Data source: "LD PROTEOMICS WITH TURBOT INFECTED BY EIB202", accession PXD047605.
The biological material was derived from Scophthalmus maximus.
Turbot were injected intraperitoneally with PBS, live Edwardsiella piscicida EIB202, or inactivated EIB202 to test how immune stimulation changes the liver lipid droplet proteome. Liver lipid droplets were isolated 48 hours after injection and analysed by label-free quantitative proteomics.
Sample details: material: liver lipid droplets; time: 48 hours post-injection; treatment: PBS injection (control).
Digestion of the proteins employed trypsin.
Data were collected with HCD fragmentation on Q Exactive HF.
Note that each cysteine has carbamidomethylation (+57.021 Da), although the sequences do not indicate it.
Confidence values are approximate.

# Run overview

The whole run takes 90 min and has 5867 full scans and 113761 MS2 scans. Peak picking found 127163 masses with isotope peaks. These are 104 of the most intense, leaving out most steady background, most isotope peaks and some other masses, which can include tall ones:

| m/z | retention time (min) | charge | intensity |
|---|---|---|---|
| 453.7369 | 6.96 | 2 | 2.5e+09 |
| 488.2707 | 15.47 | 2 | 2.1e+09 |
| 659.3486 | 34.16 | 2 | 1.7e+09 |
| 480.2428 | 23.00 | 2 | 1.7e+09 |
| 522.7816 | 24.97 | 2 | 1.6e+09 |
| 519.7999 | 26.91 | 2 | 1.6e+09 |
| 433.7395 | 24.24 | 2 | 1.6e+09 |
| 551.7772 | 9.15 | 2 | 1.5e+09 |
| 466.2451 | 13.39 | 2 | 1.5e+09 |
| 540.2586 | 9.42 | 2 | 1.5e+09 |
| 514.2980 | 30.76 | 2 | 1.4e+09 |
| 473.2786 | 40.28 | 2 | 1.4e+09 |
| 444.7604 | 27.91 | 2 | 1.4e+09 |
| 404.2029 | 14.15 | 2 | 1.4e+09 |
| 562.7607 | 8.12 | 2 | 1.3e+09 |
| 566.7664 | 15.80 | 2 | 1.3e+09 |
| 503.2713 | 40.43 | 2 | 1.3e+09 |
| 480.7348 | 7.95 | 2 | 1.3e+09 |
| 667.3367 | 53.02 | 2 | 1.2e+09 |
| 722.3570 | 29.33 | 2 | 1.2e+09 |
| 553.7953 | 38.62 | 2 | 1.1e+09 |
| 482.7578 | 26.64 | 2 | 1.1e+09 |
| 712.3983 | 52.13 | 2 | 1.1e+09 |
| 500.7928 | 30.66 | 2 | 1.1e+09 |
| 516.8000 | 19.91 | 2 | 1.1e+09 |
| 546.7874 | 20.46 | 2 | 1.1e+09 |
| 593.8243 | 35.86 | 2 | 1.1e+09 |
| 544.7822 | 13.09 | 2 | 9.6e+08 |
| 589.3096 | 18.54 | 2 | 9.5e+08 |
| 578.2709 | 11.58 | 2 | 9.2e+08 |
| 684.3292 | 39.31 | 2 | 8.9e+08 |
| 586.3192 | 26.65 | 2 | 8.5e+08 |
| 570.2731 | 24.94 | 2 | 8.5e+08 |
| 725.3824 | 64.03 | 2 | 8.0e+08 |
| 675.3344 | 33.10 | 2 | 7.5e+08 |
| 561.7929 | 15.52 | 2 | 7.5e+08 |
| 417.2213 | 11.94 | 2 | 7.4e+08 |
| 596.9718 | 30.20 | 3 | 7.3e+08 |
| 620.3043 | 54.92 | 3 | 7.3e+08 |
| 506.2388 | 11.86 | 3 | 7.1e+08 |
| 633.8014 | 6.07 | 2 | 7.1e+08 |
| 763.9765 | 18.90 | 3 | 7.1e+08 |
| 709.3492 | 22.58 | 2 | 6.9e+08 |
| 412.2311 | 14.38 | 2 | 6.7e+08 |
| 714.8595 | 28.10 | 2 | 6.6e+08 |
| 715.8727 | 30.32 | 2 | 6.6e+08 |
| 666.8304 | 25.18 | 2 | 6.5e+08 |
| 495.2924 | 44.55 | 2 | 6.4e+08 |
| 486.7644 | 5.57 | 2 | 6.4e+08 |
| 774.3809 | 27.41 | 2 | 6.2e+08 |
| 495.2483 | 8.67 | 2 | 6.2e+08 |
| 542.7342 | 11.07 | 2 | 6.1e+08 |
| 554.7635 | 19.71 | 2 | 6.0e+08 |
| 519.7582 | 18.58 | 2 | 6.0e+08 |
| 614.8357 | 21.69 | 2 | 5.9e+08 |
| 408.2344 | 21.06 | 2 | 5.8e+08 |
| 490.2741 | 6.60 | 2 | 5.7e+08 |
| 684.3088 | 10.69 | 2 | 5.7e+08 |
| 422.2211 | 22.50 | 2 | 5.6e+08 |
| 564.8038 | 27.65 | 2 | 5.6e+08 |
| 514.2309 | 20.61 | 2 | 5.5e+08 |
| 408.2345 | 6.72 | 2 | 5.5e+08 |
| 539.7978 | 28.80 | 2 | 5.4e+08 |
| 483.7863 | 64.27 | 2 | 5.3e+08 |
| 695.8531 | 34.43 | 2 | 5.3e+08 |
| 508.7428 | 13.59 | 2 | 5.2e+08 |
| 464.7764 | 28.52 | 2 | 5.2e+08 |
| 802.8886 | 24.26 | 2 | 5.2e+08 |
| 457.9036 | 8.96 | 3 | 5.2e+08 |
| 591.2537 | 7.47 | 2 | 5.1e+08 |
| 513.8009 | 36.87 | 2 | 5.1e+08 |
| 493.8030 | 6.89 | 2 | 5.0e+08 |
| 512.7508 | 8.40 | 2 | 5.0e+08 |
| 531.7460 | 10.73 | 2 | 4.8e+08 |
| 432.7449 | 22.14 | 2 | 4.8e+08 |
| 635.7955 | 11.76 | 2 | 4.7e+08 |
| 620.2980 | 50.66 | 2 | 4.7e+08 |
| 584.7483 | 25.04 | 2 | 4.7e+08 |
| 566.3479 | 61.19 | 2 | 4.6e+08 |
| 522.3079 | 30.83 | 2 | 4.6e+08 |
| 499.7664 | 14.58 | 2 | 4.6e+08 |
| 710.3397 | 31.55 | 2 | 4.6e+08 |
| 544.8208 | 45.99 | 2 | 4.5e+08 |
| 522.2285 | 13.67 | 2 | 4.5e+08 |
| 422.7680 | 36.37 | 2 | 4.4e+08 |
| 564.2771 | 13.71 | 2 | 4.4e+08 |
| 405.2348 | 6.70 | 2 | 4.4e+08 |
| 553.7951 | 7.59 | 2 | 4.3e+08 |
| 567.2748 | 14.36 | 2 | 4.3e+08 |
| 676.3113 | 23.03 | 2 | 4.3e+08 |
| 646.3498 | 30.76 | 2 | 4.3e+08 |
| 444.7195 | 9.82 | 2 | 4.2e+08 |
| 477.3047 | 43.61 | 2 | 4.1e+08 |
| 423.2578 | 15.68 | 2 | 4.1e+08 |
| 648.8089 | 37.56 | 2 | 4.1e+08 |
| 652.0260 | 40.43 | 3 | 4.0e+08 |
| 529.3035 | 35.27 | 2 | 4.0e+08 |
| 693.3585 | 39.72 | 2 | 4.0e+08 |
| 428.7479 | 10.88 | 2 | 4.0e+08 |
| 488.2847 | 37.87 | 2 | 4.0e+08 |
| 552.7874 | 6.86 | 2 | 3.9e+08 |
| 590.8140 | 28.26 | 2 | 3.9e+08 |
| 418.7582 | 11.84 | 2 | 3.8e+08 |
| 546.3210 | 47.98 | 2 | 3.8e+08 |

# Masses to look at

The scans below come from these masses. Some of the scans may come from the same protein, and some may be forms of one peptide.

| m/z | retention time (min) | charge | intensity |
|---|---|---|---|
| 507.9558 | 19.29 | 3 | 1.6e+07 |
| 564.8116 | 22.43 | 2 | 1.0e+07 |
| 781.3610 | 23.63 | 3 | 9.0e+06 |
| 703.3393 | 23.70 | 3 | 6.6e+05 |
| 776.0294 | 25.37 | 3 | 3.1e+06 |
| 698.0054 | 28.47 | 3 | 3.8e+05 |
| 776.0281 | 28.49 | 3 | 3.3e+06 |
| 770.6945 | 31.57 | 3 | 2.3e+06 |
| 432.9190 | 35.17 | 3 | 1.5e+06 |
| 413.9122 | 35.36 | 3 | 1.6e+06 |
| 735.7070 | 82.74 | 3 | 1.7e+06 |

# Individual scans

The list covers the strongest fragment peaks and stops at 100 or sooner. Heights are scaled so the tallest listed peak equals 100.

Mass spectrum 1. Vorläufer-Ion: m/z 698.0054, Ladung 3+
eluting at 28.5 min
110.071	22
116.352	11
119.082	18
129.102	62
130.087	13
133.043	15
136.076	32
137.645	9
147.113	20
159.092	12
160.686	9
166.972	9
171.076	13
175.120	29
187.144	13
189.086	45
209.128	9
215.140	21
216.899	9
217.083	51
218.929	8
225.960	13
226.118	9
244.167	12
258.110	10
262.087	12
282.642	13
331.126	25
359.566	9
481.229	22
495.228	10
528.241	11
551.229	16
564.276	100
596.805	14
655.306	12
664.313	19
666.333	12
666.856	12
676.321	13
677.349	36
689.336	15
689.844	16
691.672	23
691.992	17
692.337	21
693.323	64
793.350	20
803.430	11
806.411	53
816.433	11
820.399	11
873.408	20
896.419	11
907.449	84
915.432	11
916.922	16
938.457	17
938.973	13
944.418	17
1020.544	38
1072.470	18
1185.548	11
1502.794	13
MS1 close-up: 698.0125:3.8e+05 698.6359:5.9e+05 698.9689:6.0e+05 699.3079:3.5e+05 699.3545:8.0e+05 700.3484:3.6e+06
Rank 1: SENMKPQEQLTLEPYER (high)
From: rRNA 2'-O-methyltransferase fibrillarin (SMAX5B_013702, A0A2U9AZU2)
Peak assignments: [(136.076, "Imm-Y"), (175.120, "y1"), (187.144, "internal-LT-28"), (189.086, "a2"), (215.140, "internal-LT"), (217.083, "b2"), (226.118, "internal-PQ"), (258.110, "internal-QE"), (282.642, "y4(2+)"), (331.126, "b3"), (564.276, "y4"), (691.992, "precursor-18(3+)"), (692.337, "precursor-17(3+)"), (693.323, "y5"), (806.411, "y6"), (907.449, "y7"), (938.457, "y15(2+)"), (944.418, "b8"), (1020.544, "y8"), (1072.470, "b9"), (1185.548, "b10")]

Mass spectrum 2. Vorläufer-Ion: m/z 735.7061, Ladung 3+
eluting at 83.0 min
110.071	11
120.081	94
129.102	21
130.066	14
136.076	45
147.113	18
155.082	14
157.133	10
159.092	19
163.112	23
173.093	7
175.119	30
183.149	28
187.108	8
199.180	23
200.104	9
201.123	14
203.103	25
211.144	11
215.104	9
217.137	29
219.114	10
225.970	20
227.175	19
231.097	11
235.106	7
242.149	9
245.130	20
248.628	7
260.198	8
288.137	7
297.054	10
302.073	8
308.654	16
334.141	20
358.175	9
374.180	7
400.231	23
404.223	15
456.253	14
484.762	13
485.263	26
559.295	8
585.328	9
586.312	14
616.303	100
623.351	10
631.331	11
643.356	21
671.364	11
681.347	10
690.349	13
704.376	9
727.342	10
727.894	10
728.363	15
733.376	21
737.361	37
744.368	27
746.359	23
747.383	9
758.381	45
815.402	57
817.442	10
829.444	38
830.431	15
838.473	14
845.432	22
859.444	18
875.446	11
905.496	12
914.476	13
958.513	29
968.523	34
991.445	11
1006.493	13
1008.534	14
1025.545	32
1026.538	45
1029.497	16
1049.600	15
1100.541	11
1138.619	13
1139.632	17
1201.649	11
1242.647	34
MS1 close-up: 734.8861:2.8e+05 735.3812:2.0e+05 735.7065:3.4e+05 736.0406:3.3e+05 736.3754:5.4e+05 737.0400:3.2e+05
Rank 1: MLVGMVDVIFADVAQPDQTR (high)
From: rRNA 2'-O-methyltransferase fibrillarin (SMAX5B_013702, A0A2U9AZU2)
Peak assignments: [(120.081, "Imm-F"), (175.119, "y1"), (217.137, "a2"), (245.130, "b2"), (288.137, "internal-VGM"), (308.654, "y5(2+)"), (334.141, "internal-FAD"), (404.223, "y3"), (616.303, "y5"), (631.331, "b6"), (727.342, "y6-17"), (744.368, "y6"), (746.359, "b7"), (815.402, "y7"), (845.432, "b8"), (914.476, "y8"), (958.513, "b9"), (1029.497, "y9"), (1100.541, "y10")]
Likely also present: REPLFWPFQCLFWPQR (3+, m/z 736.37): y3 400.231, y4 586.312, b5 643.356, y5 733.376, y7 1006.493

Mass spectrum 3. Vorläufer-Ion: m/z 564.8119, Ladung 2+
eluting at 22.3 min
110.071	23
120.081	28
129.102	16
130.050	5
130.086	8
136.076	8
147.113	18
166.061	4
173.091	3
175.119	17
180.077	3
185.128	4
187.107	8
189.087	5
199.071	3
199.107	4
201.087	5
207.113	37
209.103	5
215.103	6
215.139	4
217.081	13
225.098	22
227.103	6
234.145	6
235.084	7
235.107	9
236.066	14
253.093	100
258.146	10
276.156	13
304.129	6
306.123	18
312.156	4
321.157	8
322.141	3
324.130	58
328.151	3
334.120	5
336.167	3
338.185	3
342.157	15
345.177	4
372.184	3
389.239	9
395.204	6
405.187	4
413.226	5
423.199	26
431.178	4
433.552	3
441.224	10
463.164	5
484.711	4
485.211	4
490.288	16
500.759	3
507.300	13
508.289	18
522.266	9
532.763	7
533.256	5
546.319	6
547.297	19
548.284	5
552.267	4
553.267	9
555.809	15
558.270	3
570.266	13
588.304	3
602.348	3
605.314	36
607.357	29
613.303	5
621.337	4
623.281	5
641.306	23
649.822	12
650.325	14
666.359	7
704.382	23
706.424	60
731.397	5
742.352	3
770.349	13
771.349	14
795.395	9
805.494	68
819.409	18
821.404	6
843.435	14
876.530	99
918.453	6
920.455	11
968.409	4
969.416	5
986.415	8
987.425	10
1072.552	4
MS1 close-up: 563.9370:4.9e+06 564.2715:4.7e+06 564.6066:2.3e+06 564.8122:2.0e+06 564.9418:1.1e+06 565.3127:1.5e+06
Rank 1: DHAVVVGIYR (high)
From: rRNA 2'-O-methyltransferase fibrillarin (SMAX5B_013702, A0A2U9AZU2)
Peak assignments: [(110.071, "Imm-H"), (136.076, "Imm-Y"), (175.119, "y1"), (209.103, "internal-HA"), (225.098, "a2"), (235.084, "b2-18"), (253.093, "b2"), (306.123, "b3-18"), (321.157, "y2-17"), (324.130, "b3"), (338.185, "y2"), (395.204, "a4"), (405.187, "b4-18"), (423.199, "b4"), (507.300, "y9(2+)"), (508.289, "y4"), (522.266, "b5"), (555.809, "precursor-18(2+)"), (607.357, "y5"), (621.337, "b6"), (706.424, "y6"), (805.494, "y7"), (876.530, "y8")]
Likely also present: FGHVEAETDVDTLEK (3+, m/z 563.94): y1 147.113, y2 276.156, b3 342.157, y3 389.239, b4 441.224, y4 490.288, b5 570.266, y5 605.314, b6 641.306, y6 704.382, b7 770.349, y7 819.409, y8 920.455, b9 986.415

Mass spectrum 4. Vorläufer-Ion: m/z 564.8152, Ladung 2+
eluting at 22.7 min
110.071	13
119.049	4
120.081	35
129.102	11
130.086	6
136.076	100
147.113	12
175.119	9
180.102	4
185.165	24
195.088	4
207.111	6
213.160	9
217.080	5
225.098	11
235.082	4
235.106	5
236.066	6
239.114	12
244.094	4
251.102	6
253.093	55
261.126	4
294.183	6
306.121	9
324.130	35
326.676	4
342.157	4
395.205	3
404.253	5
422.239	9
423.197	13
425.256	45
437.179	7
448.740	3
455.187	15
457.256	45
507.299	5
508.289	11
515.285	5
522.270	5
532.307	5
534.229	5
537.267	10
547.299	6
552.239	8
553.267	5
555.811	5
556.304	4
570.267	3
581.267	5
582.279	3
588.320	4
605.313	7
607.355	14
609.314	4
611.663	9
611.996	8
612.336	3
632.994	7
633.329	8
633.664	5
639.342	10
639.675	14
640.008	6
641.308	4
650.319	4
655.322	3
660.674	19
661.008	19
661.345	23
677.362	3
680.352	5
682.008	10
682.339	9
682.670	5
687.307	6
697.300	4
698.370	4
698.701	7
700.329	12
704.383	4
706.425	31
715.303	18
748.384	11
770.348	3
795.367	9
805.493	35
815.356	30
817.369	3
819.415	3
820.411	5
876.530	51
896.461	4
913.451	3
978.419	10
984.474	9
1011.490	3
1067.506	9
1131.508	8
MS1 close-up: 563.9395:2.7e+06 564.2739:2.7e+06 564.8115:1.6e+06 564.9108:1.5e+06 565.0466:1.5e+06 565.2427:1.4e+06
Same precursor as scan 3 and at about the same time. The peaks in common include that scan's b5, y1, y4, y5, y6, y7, y8 and y9(2+).
Rank 1: DHAVVVGIYR (fairly high)
From: rRNA 2'-O-methyltransferase fibrillarin (SMAX5B_013702, A0A2U9AZU2)
Peak assignments: [(110.071, "Imm-H"), (136.076, "Imm-Y"), (175.119, "y1"), (225.098, "a2"), (235.082, "b2-18"), (253.093, "b2"), (306.121, "b3-18"), (324.130, "b3"), (395.205, "a4"), (423.197, "b4"), (507.299, "y9(2+)"), (508.289, "y4"), (522.270, "b5"), (555.811, "precursor-18(2+)"), (556.304, "precursor-17(2+)"), (607.355, "y5"), (706.425, "y6"), (805.493, "y7"), (876.530, "y8")]
Likely also present: FGHVEAETDVDTLEK (3+, m/z 563.94): y1 147.113, b3 342.157, b5 570.267, y5 605.313, b6 641.308, y6 704.383, b7 770.348, y7 819.415

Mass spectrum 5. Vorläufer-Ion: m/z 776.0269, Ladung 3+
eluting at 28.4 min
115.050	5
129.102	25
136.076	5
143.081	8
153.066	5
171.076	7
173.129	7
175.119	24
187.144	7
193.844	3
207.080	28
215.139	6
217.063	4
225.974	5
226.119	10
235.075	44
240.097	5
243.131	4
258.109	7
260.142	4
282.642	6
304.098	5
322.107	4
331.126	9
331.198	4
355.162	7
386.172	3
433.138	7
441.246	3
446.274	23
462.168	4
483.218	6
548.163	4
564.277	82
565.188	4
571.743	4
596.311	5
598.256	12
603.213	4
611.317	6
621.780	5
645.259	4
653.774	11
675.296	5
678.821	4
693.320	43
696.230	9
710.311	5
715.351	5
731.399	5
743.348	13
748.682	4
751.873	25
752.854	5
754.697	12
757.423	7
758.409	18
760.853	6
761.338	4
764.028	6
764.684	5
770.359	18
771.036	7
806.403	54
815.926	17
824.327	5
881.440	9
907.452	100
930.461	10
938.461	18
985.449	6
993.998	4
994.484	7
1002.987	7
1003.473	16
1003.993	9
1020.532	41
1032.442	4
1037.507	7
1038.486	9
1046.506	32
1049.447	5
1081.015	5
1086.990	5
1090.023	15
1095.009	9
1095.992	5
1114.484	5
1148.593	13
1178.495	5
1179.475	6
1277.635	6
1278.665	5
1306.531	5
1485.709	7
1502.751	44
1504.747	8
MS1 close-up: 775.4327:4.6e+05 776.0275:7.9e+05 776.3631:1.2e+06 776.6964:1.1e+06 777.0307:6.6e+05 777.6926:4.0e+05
Relative to scan 1, this peptide measures about 234.06 Da heavier. The peaks in common include scan 1's y1, y4, y4(2+), y5, y6, y7, y8 and y15(2+). Moved by the same mass: scan 1's b3 to 565.188 (b5 here), b8 to 1178.495 (b10 here), b9 to 1306.531 (b11 here).
Rank 1: M[Oxidation]SSENMKPQEQLTLEPYER (high)
From: rRNA 2'-O-methyltransferase fibrillarin (SMAX5B_013702, A0A2U9AZU2)
Peak assignments: [(136.076, "Imm-Y"), (171.076, "b2-64"), (175.119, "y1"), (187.144, "internal-LT-28"), (207.080, "a2"), (215.139, "internal-LT"), (217.063, "b2-18"), (226.119, "internal-PQ"), (235.075, "b2"), (258.109, "b3-64"), (260.142, "internal-MK"), (282.642, "y4(2+)"), (304.098, "b3-18"), (322.107, "b3"), (331.126, "internal-SEN"), (355.162, "internal-PQE"), (433.138, "b4-18"), (462.168, "internal-SENM"), (483.218, "internal-PQEQ"), (548.163, "b5-17"), (564.277, "y4"), (565.188, "b5"), (645.259, "b11-17(2+)"), (653.774, "b11(2+)"), (693.320, "y5"), (696.230, "b6"), (710.311, "b12(2+)"), (751.873, "y12(2+)"), (754.697, "precursor-64(3+)"), (770.359, "precursor-17(3+)"), (806.403, "y6"), (815.926, "y13(2+)"), (824.327, "b7"), (881.440, "y14(2+)"), (907.452, "y7"), (938.461, "y15(2+)"), (994.484, "y16-17(2+)"), (1002.987, "y16(2+)"), (1020.532, "y8"), (1037.507, "y17-18(2+)"), (1046.506, "y17(2+)"), (1049.447, "b9"), (1081.015, "y18-18(2+)"), (1090.023, "y18(2+)"), (1114.484, "b10-64"), (1148.593, "y9"), (1178.495, "b10"), (1277.635, "y10"), (1306.531, "b11"), (1485.709, "y12-17"), (1502.751, "y12")]

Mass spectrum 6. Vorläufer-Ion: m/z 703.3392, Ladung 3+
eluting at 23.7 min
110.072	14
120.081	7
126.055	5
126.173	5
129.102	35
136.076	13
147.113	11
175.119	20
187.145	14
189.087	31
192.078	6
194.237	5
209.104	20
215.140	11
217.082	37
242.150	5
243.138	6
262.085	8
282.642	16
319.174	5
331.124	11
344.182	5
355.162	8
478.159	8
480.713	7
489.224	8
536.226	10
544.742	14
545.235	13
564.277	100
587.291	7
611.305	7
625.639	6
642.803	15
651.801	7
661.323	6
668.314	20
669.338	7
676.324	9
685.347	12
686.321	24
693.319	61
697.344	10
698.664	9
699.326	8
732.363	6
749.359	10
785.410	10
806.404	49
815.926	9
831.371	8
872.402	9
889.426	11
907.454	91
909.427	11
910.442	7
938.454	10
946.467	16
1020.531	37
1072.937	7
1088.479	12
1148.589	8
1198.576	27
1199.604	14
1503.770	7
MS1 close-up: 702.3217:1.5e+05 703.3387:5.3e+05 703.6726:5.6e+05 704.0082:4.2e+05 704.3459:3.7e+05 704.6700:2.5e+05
Against scan 1, the neutral mass is about 16.00 Da heavier. Recurring here: scan 1's b3, y1, y4, y4(2+), y5, y6, y7 and y8. Moved by the same mass, divided by the ion's charge: that scan's b9 to 1088.479, y15(2+) to 946.467.
Rank 1: SENM[Oxidation]KPQEQLTLEPYER (high)
From: rRNA 2'-O-methyltransferase fibrillarin (SMAX5B_013702, A0A2U9AZU2)
Peak assignments: [(136.076, "Imm-Y"), (175.119, "y1"), (187.145, "internal-LT-28"), (189.087, "a2"), (215.140, "internal-LT"), (217.082, "b2"), (242.150, "internal-QL"), (262.085, "internal-NM[Oxidation]"), (282.642, "y4(2+)"), (331.124, "b3"), (344.182, "internal-TLE"), (355.162, "internal-PQE"), (478.159, "b4"), (480.713, "b8(2+)"), (536.226, "b9-17(2+)"), (544.742, "b9(2+)"), (564.277, "y4"), (642.803, "b11-18(2+)"), (651.801, "b11(2+)"), (693.319, "y5"), (697.344, "precursor-18(3+)"), (699.326, "b12-18(2+)"), (806.404, "y6"), (815.926, "y13(2+)"), (831.371, "b7"), (889.426, "y14(2+)"), (907.454, "y7"), (946.467, "y15(2+)"), (1020.531, "y8"), (1088.479, "b9"), (1148.589, "y9")]

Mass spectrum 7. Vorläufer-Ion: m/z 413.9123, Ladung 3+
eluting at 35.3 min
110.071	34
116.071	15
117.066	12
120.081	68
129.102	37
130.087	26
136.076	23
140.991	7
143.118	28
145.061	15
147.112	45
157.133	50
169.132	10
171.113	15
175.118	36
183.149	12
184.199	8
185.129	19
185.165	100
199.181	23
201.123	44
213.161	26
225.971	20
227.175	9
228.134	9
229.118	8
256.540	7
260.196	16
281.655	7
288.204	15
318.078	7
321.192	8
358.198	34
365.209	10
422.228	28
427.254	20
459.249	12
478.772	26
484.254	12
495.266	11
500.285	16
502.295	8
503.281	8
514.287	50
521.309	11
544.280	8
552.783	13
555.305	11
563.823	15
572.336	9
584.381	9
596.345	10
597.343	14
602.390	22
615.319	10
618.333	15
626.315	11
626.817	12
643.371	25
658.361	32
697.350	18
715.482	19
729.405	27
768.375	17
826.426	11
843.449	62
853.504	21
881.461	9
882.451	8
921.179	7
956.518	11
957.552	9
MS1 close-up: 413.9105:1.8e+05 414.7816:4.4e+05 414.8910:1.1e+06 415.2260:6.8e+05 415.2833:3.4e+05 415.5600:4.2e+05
Rank 1: IVALNAHNFLK (high)
From: rRNA 2'-O-methyltransferase fibrillarin (SMAX5B_013702, A0A2U9AZU2)
Peak assignments: [(110.071, "Imm-H"), (120.081, "Imm-F"), (129.102, "y1-18"), (130.087, "y1-17"), (143.118, "internal-VA-28"), (147.112, "y1"), (157.133, "internal-AL-28"), (171.113, "internal-VA"), (185.129, "internal-AL"), (185.165, "a2"), (213.161, "b2"), (228.134, "internal-LN"), (260.196, "y2"), (365.209, "y6(2+)"), (422.228, "y7(2+)"), (478.772, "y8(2+)"), (514.287, "y9(2+)"), (521.309, "y4"), (555.305, "y10-17(2+)"), (563.823, "y10(2+)"), (658.361, "y5"), (729.405, "y6"), (826.426, "y7-17"), (843.449, "y7"), (956.518, "y8")]

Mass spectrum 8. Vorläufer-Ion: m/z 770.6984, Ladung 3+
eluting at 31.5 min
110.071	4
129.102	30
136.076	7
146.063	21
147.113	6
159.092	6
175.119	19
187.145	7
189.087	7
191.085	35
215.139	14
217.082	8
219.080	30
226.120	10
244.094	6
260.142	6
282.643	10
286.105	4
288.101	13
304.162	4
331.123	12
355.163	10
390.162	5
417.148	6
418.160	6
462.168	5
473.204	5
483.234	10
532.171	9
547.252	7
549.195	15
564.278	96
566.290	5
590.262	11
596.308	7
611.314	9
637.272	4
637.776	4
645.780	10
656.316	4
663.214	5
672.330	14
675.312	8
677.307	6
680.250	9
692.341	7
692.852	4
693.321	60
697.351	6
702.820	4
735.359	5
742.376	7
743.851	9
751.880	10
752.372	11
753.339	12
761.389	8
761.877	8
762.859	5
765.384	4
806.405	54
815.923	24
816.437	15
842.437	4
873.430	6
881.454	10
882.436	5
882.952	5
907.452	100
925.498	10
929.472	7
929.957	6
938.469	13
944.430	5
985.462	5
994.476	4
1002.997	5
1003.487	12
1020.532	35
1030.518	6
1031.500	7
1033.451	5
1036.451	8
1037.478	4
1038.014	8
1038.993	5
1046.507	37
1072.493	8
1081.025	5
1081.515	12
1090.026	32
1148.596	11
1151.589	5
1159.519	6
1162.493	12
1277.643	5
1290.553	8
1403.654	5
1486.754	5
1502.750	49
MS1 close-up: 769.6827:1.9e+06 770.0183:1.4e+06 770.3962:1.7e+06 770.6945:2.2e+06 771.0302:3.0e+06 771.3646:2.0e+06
Compared with scan 5, the neutral mass is about 15.99 Da lighter. Shared peaks include that scan's y12, y12(2+), y13(2+), y14(2+), y15(2+), y16(2+), y17(2+) and y18(2+). Shifted by that mass: that scan's b5 to 549.195, b6 to 680.250, b9 to 1033.451, b10 to 1162.493, b11 to 1290.553.
Rank 1: MSSENMKPQEQLTLEPYER (high)
From: rRNA 2'-O-methyltransferase fibrillarin (SMAX5B_013702, A0A2U9AZU2)
Peak assignments: [(136.076, "Imm-Y"), (175.119, "y1"), (187.145, "internal-LT-28"), (189.087, "internal-SE-28"), (191.085, "a2"), (215.139, "internal-LT"), (217.082, "internal-SE"), (219.080, "b2"), (226.120, "internal-PQ"), (244.094, "internal-EN"), (260.142, "internal-MK"), (282.643, "y4(2+)"), (288.101, "b3-18"), (304.162, "y2"), (331.123, "internal-SEN"), (355.163, "internal-PQE"), (417.148, "b4-18"), (418.160, "internal-SSEN"), (462.168, "internal-SENM"), (532.171, "b5-17"), (547.252, "y4-17"), (549.195, "b5"), (564.278, "y4"), (566.290, "y9-17(2+)"), (596.308, "internal-PQEQL"), (637.272, "b11-17(2+)"), (637.776, "b11-17(2+) 13C"), (645.780, "b11(2+)"), (663.214, "b6-17"), (675.312, "y5-18"), (680.250, "b6"), (693.321, "y5"), (697.351, "internal-PQEQLT"), (751.880, "y12(2+)"), (806.405, "y6"), (815.923, "y13(2+)"), (881.454, "y14(2+)"), (907.452, "y7"), (929.472, "y15-18(2+)"), (929.957, "y15-17(2+)"), (938.469, "y15(2+)"), (994.476, "y16-17(2+)"), (1002.997, "y16(2+)"), (1020.532, "y8"), (1033.451, "b9"), (1046.507, "y17(2+)"), (1081.025, "y18-18(2+)"), (1081.515, "y18-17(2+)"), (1090.026, "y18(2+)"), (1148.596, "y9"), (1162.493, "b10"), (1277.643, "y10"), (1290.553, "b11"), (1403.654, "b12"), (1502.750, "y12")]

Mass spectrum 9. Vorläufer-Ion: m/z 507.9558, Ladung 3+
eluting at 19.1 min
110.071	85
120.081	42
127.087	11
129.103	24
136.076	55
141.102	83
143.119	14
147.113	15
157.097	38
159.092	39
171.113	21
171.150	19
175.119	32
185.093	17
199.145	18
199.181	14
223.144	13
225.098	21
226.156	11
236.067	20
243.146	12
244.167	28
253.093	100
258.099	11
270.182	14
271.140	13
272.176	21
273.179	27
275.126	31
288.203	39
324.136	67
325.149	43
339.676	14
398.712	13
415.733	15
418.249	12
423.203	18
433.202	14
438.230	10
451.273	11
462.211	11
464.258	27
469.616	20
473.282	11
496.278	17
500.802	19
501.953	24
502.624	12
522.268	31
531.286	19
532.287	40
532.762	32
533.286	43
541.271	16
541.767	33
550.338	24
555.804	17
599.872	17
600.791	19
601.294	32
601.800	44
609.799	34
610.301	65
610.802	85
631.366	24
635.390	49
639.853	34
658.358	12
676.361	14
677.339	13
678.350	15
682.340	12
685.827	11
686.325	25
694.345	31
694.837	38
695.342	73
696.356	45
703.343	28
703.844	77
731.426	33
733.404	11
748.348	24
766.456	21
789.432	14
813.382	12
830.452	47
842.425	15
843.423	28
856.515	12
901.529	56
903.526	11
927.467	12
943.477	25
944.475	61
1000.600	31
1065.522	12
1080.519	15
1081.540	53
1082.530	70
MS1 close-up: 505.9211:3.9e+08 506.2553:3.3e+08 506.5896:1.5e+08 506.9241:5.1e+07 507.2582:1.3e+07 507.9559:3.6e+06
Relative to scan 4, this peptide measures about 393.23 Da heavier. Recurring here: scan 4's b2, b3, b4 and b5. Moved by the same mass: scan 4's y4 to 901.529 (y8 here), y5 to 1000.600 (y9 here).
Rank 1: DHAVVVGIYRPAPK (high)
From: rRNA 2'-O-methyltransferase fibrillarin (SMAX5B_013702, A0A2U9AZU2)
Peak assignments: [(110.071, "Imm-H"), (129.103, "y1-18"), (136.076, "Imm-Y"), (147.113, "y1"), (225.098, "a2"), (226.156, "y2-18"), (244.167, "y2"), (253.093, "b2"), (270.182, "internal-AVV"), (324.136, "b3"), (423.203, "b4"), (451.273, "y8(2+)"), (469.616, "y13(3+)"), (500.802, "y9(2+)"), (501.953, "precursor-18(3+)"), (522.268, "b5"), (550.338, "y10(2+)"), (555.804, "b10(2+)"), (599.872, "y11(2+)"), (635.390, "y12(2+)"), (639.853, "b12(2+)"), (678.350, "b7"), (731.426, "y6"), (901.529, "y8"), (1000.600, "y9")]

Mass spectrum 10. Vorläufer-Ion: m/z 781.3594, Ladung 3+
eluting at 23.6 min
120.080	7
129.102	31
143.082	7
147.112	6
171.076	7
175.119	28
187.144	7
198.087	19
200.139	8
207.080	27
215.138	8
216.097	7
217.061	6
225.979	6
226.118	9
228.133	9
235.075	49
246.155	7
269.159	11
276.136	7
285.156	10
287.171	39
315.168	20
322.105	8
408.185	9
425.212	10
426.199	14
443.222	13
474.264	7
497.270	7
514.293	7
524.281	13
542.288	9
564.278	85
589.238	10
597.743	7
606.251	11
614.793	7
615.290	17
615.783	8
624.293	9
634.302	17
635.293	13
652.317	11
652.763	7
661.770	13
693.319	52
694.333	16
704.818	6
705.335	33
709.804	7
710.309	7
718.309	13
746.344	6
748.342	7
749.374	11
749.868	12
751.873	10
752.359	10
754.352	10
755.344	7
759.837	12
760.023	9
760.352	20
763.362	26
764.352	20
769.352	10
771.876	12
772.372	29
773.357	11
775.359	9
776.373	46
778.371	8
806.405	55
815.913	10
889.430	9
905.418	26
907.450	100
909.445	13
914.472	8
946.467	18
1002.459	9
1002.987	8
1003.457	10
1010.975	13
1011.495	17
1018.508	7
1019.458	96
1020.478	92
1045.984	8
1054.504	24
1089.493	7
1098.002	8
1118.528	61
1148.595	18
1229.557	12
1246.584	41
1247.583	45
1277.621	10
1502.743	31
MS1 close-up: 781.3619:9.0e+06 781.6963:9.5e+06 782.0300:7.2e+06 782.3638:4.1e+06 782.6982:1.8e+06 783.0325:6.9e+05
Against scan 5, the neutral mass is about 16.00 Da heavier. The peaks in common include that scan's y5, y6, y7, y9, y10, y12, y12(2+) and y13(2+). Shifted by that mass, divided by the ion's charge: scan 5's b11(2+) to 661.770, b12(2+) to 718.309, y14(2+) to 889.430, y15(2+) to 946.467, y16(2+) to 1010.975.
Rank 1: M[Oxidation]SSENM[Oxidation]KPQEQLTLEPYER (high)
From: rRNA 2'-O-methyltransferase fibrillarin (SMAX5B_013702, A0A2U9AZU2)
Peak assignments: [(171.076, "b2-64"), (175.119, "y1"), (207.080, "a2"), (217.061, "b2-18"), (235.075, "b2"), (322.105, "b3"), (564.278, "y4"), (589.238, "b10-17(2+)"), (597.743, "b10(2+)"), (652.763, "b11-18(2+)"), (661.770, "b11(2+)"), (693.319, "y5"), (694.333, "y11-18(2+)"), (709.804, "b12-17(2+)"), (710.309, "b12-17(2+) 13C"), (718.309, "b12(2+)"), (751.873, "y12(2+)"), (759.837, "b13-18(2+)"), (760.023, "precursor-64(3+)"), (760.352, "precursor-64(3+) 13C"), (775.359, "precursor-18(3+)"), (806.405, "y6"), (815.913, "y13(2+)"), (889.430, "y14(2+)"), (907.450, "y7"), (946.467, "y15(2+)"), (1002.459, "y16-17(2+)"), (1010.975, "y16(2+)"), (1045.984, "y17-17(2+)"), (1054.504, "y17(2+)"), (1089.493, "y18-17(2+)"), (1098.002, "y18(2+)"), (1148.595, "y9"), (1277.621, "y10"), (1502.743, "y12")]

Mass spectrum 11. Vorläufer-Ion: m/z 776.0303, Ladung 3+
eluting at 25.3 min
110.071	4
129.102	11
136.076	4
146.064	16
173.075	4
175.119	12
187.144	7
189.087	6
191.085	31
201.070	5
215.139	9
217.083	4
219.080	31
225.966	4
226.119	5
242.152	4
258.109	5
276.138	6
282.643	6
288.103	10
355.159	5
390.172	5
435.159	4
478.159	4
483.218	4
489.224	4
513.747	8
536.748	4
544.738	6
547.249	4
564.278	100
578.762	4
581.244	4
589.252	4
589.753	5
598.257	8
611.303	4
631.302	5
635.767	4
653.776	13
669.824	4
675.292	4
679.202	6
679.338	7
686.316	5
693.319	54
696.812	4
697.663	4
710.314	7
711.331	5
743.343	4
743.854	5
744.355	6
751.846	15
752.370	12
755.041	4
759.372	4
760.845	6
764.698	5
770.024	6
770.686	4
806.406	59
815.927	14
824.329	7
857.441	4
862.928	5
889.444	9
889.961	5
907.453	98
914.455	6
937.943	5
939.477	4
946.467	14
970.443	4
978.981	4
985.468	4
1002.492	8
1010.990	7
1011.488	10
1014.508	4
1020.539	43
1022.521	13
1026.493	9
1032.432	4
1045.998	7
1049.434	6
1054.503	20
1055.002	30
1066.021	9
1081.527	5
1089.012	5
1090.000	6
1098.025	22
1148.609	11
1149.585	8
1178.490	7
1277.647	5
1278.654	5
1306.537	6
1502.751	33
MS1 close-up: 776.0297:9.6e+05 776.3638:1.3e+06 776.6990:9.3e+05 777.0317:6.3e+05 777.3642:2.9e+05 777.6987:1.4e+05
The same precursor as scan 5, but 3 min earlier. A modification may sit on another residue here, which would move the fragments between the two sites. Recurring here: that scan's y5, y6, y7, y8, y9, y10, y12 and y13(2+).
Rank 1: MSSENM[Oxidation]KPQEQLTLEPYER (high)
From: rRNA 2'-O-methyltransferase fibrillarin (SMAX5B_013702, A0A2U9AZU2)
Peak assignments: [(136.076, "Imm-Y"), (175.119, "y1"), (187.144, "internal-LT-28"), (189.087, "internal-SE-28"), (191.085, "a2"), (201.070, "b2-18"), (215.139, "internal-LT"), (217.083, "internal-SE"), (219.080, "b2"), (226.119, "internal-PQ"), (242.152, "internal-QL"), (258.109, "internal-QE"), (276.138, "internal-M[Oxidation]K"), (282.643, "y4(2+)"), (288.103, "b3-18"), (355.159, "internal-PQE"), (435.159, "b4"), (478.159, "internal-SENM[Oxidation]"), (483.218, "internal-PQEQ"), (547.249, "y4-17"), (564.278, "y4"), (589.753, "b10(2+)"), (653.776, "b11(2+)"), (679.202, "b6-17"), (693.319, "y5"), (710.314, "b12(2+)"), (751.846, "b13-18(2+)"), (760.845, "b13(2+)"), (770.024, "precursor-18(3+)"), (806.406, "y6"), (815.927, "y13(2+)"), (824.329, "b7"), (857.441, "y14-64(2+)"), (889.444, "y14(2+)"), (907.453, "y7"), (937.943, "y15-17(2+)"), (946.467, "y15(2+)"), (1010.990, "y16(2+)"), (1011.488, "y16(2+) 13C"), (1020.539, "y8"), (1045.998, "y17-17(2+)"), (1049.434, "b9"), (1054.503, "y17(2+)"), (1055.002, "y17(2+) 13C"), (1066.021, "y18-64(2+)"), (1089.012, "y18-18(2+)"), (1098.025, "y18(2+)"), (1148.609, "y9"), (1178.490, "b10"), (1277.647, "y10"), (1278.654, "y10 13C"), (1306.537, "b11"), (1502.751, "y12")]

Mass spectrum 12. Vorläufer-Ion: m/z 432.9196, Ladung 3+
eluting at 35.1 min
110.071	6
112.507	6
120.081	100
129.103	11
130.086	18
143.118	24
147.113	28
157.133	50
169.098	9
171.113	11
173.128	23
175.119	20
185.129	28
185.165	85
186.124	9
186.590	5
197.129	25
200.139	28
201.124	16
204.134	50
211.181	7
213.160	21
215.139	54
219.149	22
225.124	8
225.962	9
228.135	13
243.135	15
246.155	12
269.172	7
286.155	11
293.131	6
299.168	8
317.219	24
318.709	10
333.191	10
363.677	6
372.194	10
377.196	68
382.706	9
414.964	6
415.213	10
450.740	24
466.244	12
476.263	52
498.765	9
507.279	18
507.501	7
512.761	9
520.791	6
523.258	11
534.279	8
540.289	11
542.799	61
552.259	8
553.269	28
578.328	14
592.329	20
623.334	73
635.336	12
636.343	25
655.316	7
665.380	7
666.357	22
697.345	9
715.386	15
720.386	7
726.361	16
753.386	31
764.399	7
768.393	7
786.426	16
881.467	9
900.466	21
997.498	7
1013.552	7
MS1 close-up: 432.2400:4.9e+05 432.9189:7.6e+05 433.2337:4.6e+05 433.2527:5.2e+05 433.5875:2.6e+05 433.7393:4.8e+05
Rank 1: unknown

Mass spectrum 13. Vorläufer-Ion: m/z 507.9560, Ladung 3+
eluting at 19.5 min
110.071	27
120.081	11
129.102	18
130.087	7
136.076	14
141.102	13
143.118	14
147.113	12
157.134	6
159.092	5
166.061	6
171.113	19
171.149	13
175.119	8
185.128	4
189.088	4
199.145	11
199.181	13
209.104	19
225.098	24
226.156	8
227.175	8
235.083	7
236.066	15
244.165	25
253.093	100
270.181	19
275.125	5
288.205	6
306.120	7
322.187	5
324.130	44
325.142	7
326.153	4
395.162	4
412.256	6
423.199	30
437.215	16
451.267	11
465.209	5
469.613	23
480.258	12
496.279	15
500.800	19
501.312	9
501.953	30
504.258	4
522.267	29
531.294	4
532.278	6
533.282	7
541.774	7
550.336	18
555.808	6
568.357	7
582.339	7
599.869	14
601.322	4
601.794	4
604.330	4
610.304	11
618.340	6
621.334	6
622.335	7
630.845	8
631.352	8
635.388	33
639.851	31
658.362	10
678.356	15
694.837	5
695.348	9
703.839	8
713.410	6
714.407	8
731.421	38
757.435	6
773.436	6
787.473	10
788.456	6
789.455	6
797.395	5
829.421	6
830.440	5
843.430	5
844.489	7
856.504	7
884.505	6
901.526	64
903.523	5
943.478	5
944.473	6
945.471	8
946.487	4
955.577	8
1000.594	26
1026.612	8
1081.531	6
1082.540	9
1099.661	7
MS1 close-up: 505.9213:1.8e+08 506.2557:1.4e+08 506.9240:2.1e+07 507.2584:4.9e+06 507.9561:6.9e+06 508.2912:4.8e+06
The same precursor as scan 9 and at about the same time. Shared peaks include scan 9's y8, y8(2+), y9, y9(2+), y10(2+), y11(2+), y12(2+) and y13(3+).
Rank 1: DHAVVVGIYRPAPK (high)
From: rRNA 2'-O-methyltransferase fibrillarin (SMAX5B_013702, A0A2U9AZU2)
Peak assignments: [(110.071, "Imm-H"), (129.102, "y1-18"), (130.087, "y1-17"), (136.076, "Imm-Y"), (143.118, "internal-AV-28"), (147.113, "y1"), (171.113, "internal-AV"), (171.149, "internal-VV-28"), (199.145, "internal-VV"), (209.104, "internal-HA"), (225.098, "a2"), (226.156, "y2-18"), (235.083, "b2-18"), (244.165, "y2"), (253.093, "b2"), (270.181, "internal-AVV"), (306.120, "b3-18"), (324.130, "b3"), (412.256, "y4"), (423.199, "b4"), (451.267, "y8(2+)"), (469.613, "y13(3+)"), (500.800, "y9(2+)"), (501.953, "precursor-18(3+)"), (504.258, "b5-18"), (522.267, "b5"), (550.336, "y10(2+)"), (555.808, "b10(2+)"), (568.357, "y5"), (599.869, "y11(2+)"), (604.330, "b11(2+)"), (621.334, "b6"), (630.845, "b12-18(2+)"), (631.352, "b12-18(2+) 13C"), (635.388, "y12(2+)"), (639.851, "b12(2+)"), (678.356, "b7"), (731.421, "y6"), (773.436, "b8-18"), (884.505, "y8-17"), (901.526, "y8"), (1000.594, "y9"), (1099.661, "y10")]

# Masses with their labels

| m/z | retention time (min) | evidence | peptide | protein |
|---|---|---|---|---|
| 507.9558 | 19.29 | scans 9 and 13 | DHAVVVGIYRPAPK | rRNA 2'-O-methyltransferase fibrillarin (A0A2U9AZU2) |
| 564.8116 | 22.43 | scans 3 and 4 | DHAVVVGIYR | rRNA 2'-O-methyltransferase fibrillarin (A0A2U9AZU2) |
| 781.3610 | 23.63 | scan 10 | M[Oxidation]SSENM[Oxidation]KPQEQLTLEPYER | rRNA 2'-O-methyltransferase fibrillarin (A0A2U9AZU2) |
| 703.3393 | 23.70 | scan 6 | SENM[Oxidation]KPQEQLTLEPYER | rRNA 2'-O-methyltransferase fibrillarin (A0A2U9AZU2) |
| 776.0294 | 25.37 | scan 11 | MSSENM[Oxidation]KPQEQLTLEPYER | rRNA 2'-O-methyltransferase fibrillarin (A0A2U9AZU2) |
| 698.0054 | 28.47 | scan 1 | SENMKPQEQLTLEPYER | rRNA 2'-O-methyltransferase fibrillarin (A0A2U9AZU2) |
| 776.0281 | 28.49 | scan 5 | M[Oxidation]SSENMKPQEQLTLEPYER | rRNA 2'-O-methyltransferase fibrillarin (A0A2U9AZU2) |
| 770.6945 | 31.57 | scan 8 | MSSENMKPQEQLTLEPYER | rRNA 2'-O-methyltransferase fibrillarin (A0A2U9AZU2) |
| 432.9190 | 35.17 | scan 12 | unknown | - |
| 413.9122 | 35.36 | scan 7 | IVALNAHNFLK | rRNA 2'-O-methyltransferase fibrillarin (A0A2U9AZU2) |
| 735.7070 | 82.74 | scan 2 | MLVGMVDVIFADVAQPDQTR | rRNA 2'-O-methyltransferase fibrillarin (A0A2U9AZU2) |

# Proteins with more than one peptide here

- Scans 1, 2, 3, 4, 5, 6, 7, 8, 9, 10, 11 and 13: 6 peptides of rRNA 2'-O-methyltransferase fibrillarin (SMAX5B_013702, A0A2U9AZU2). These scans cover residues 733-763 and 794-826 of its 829 residues.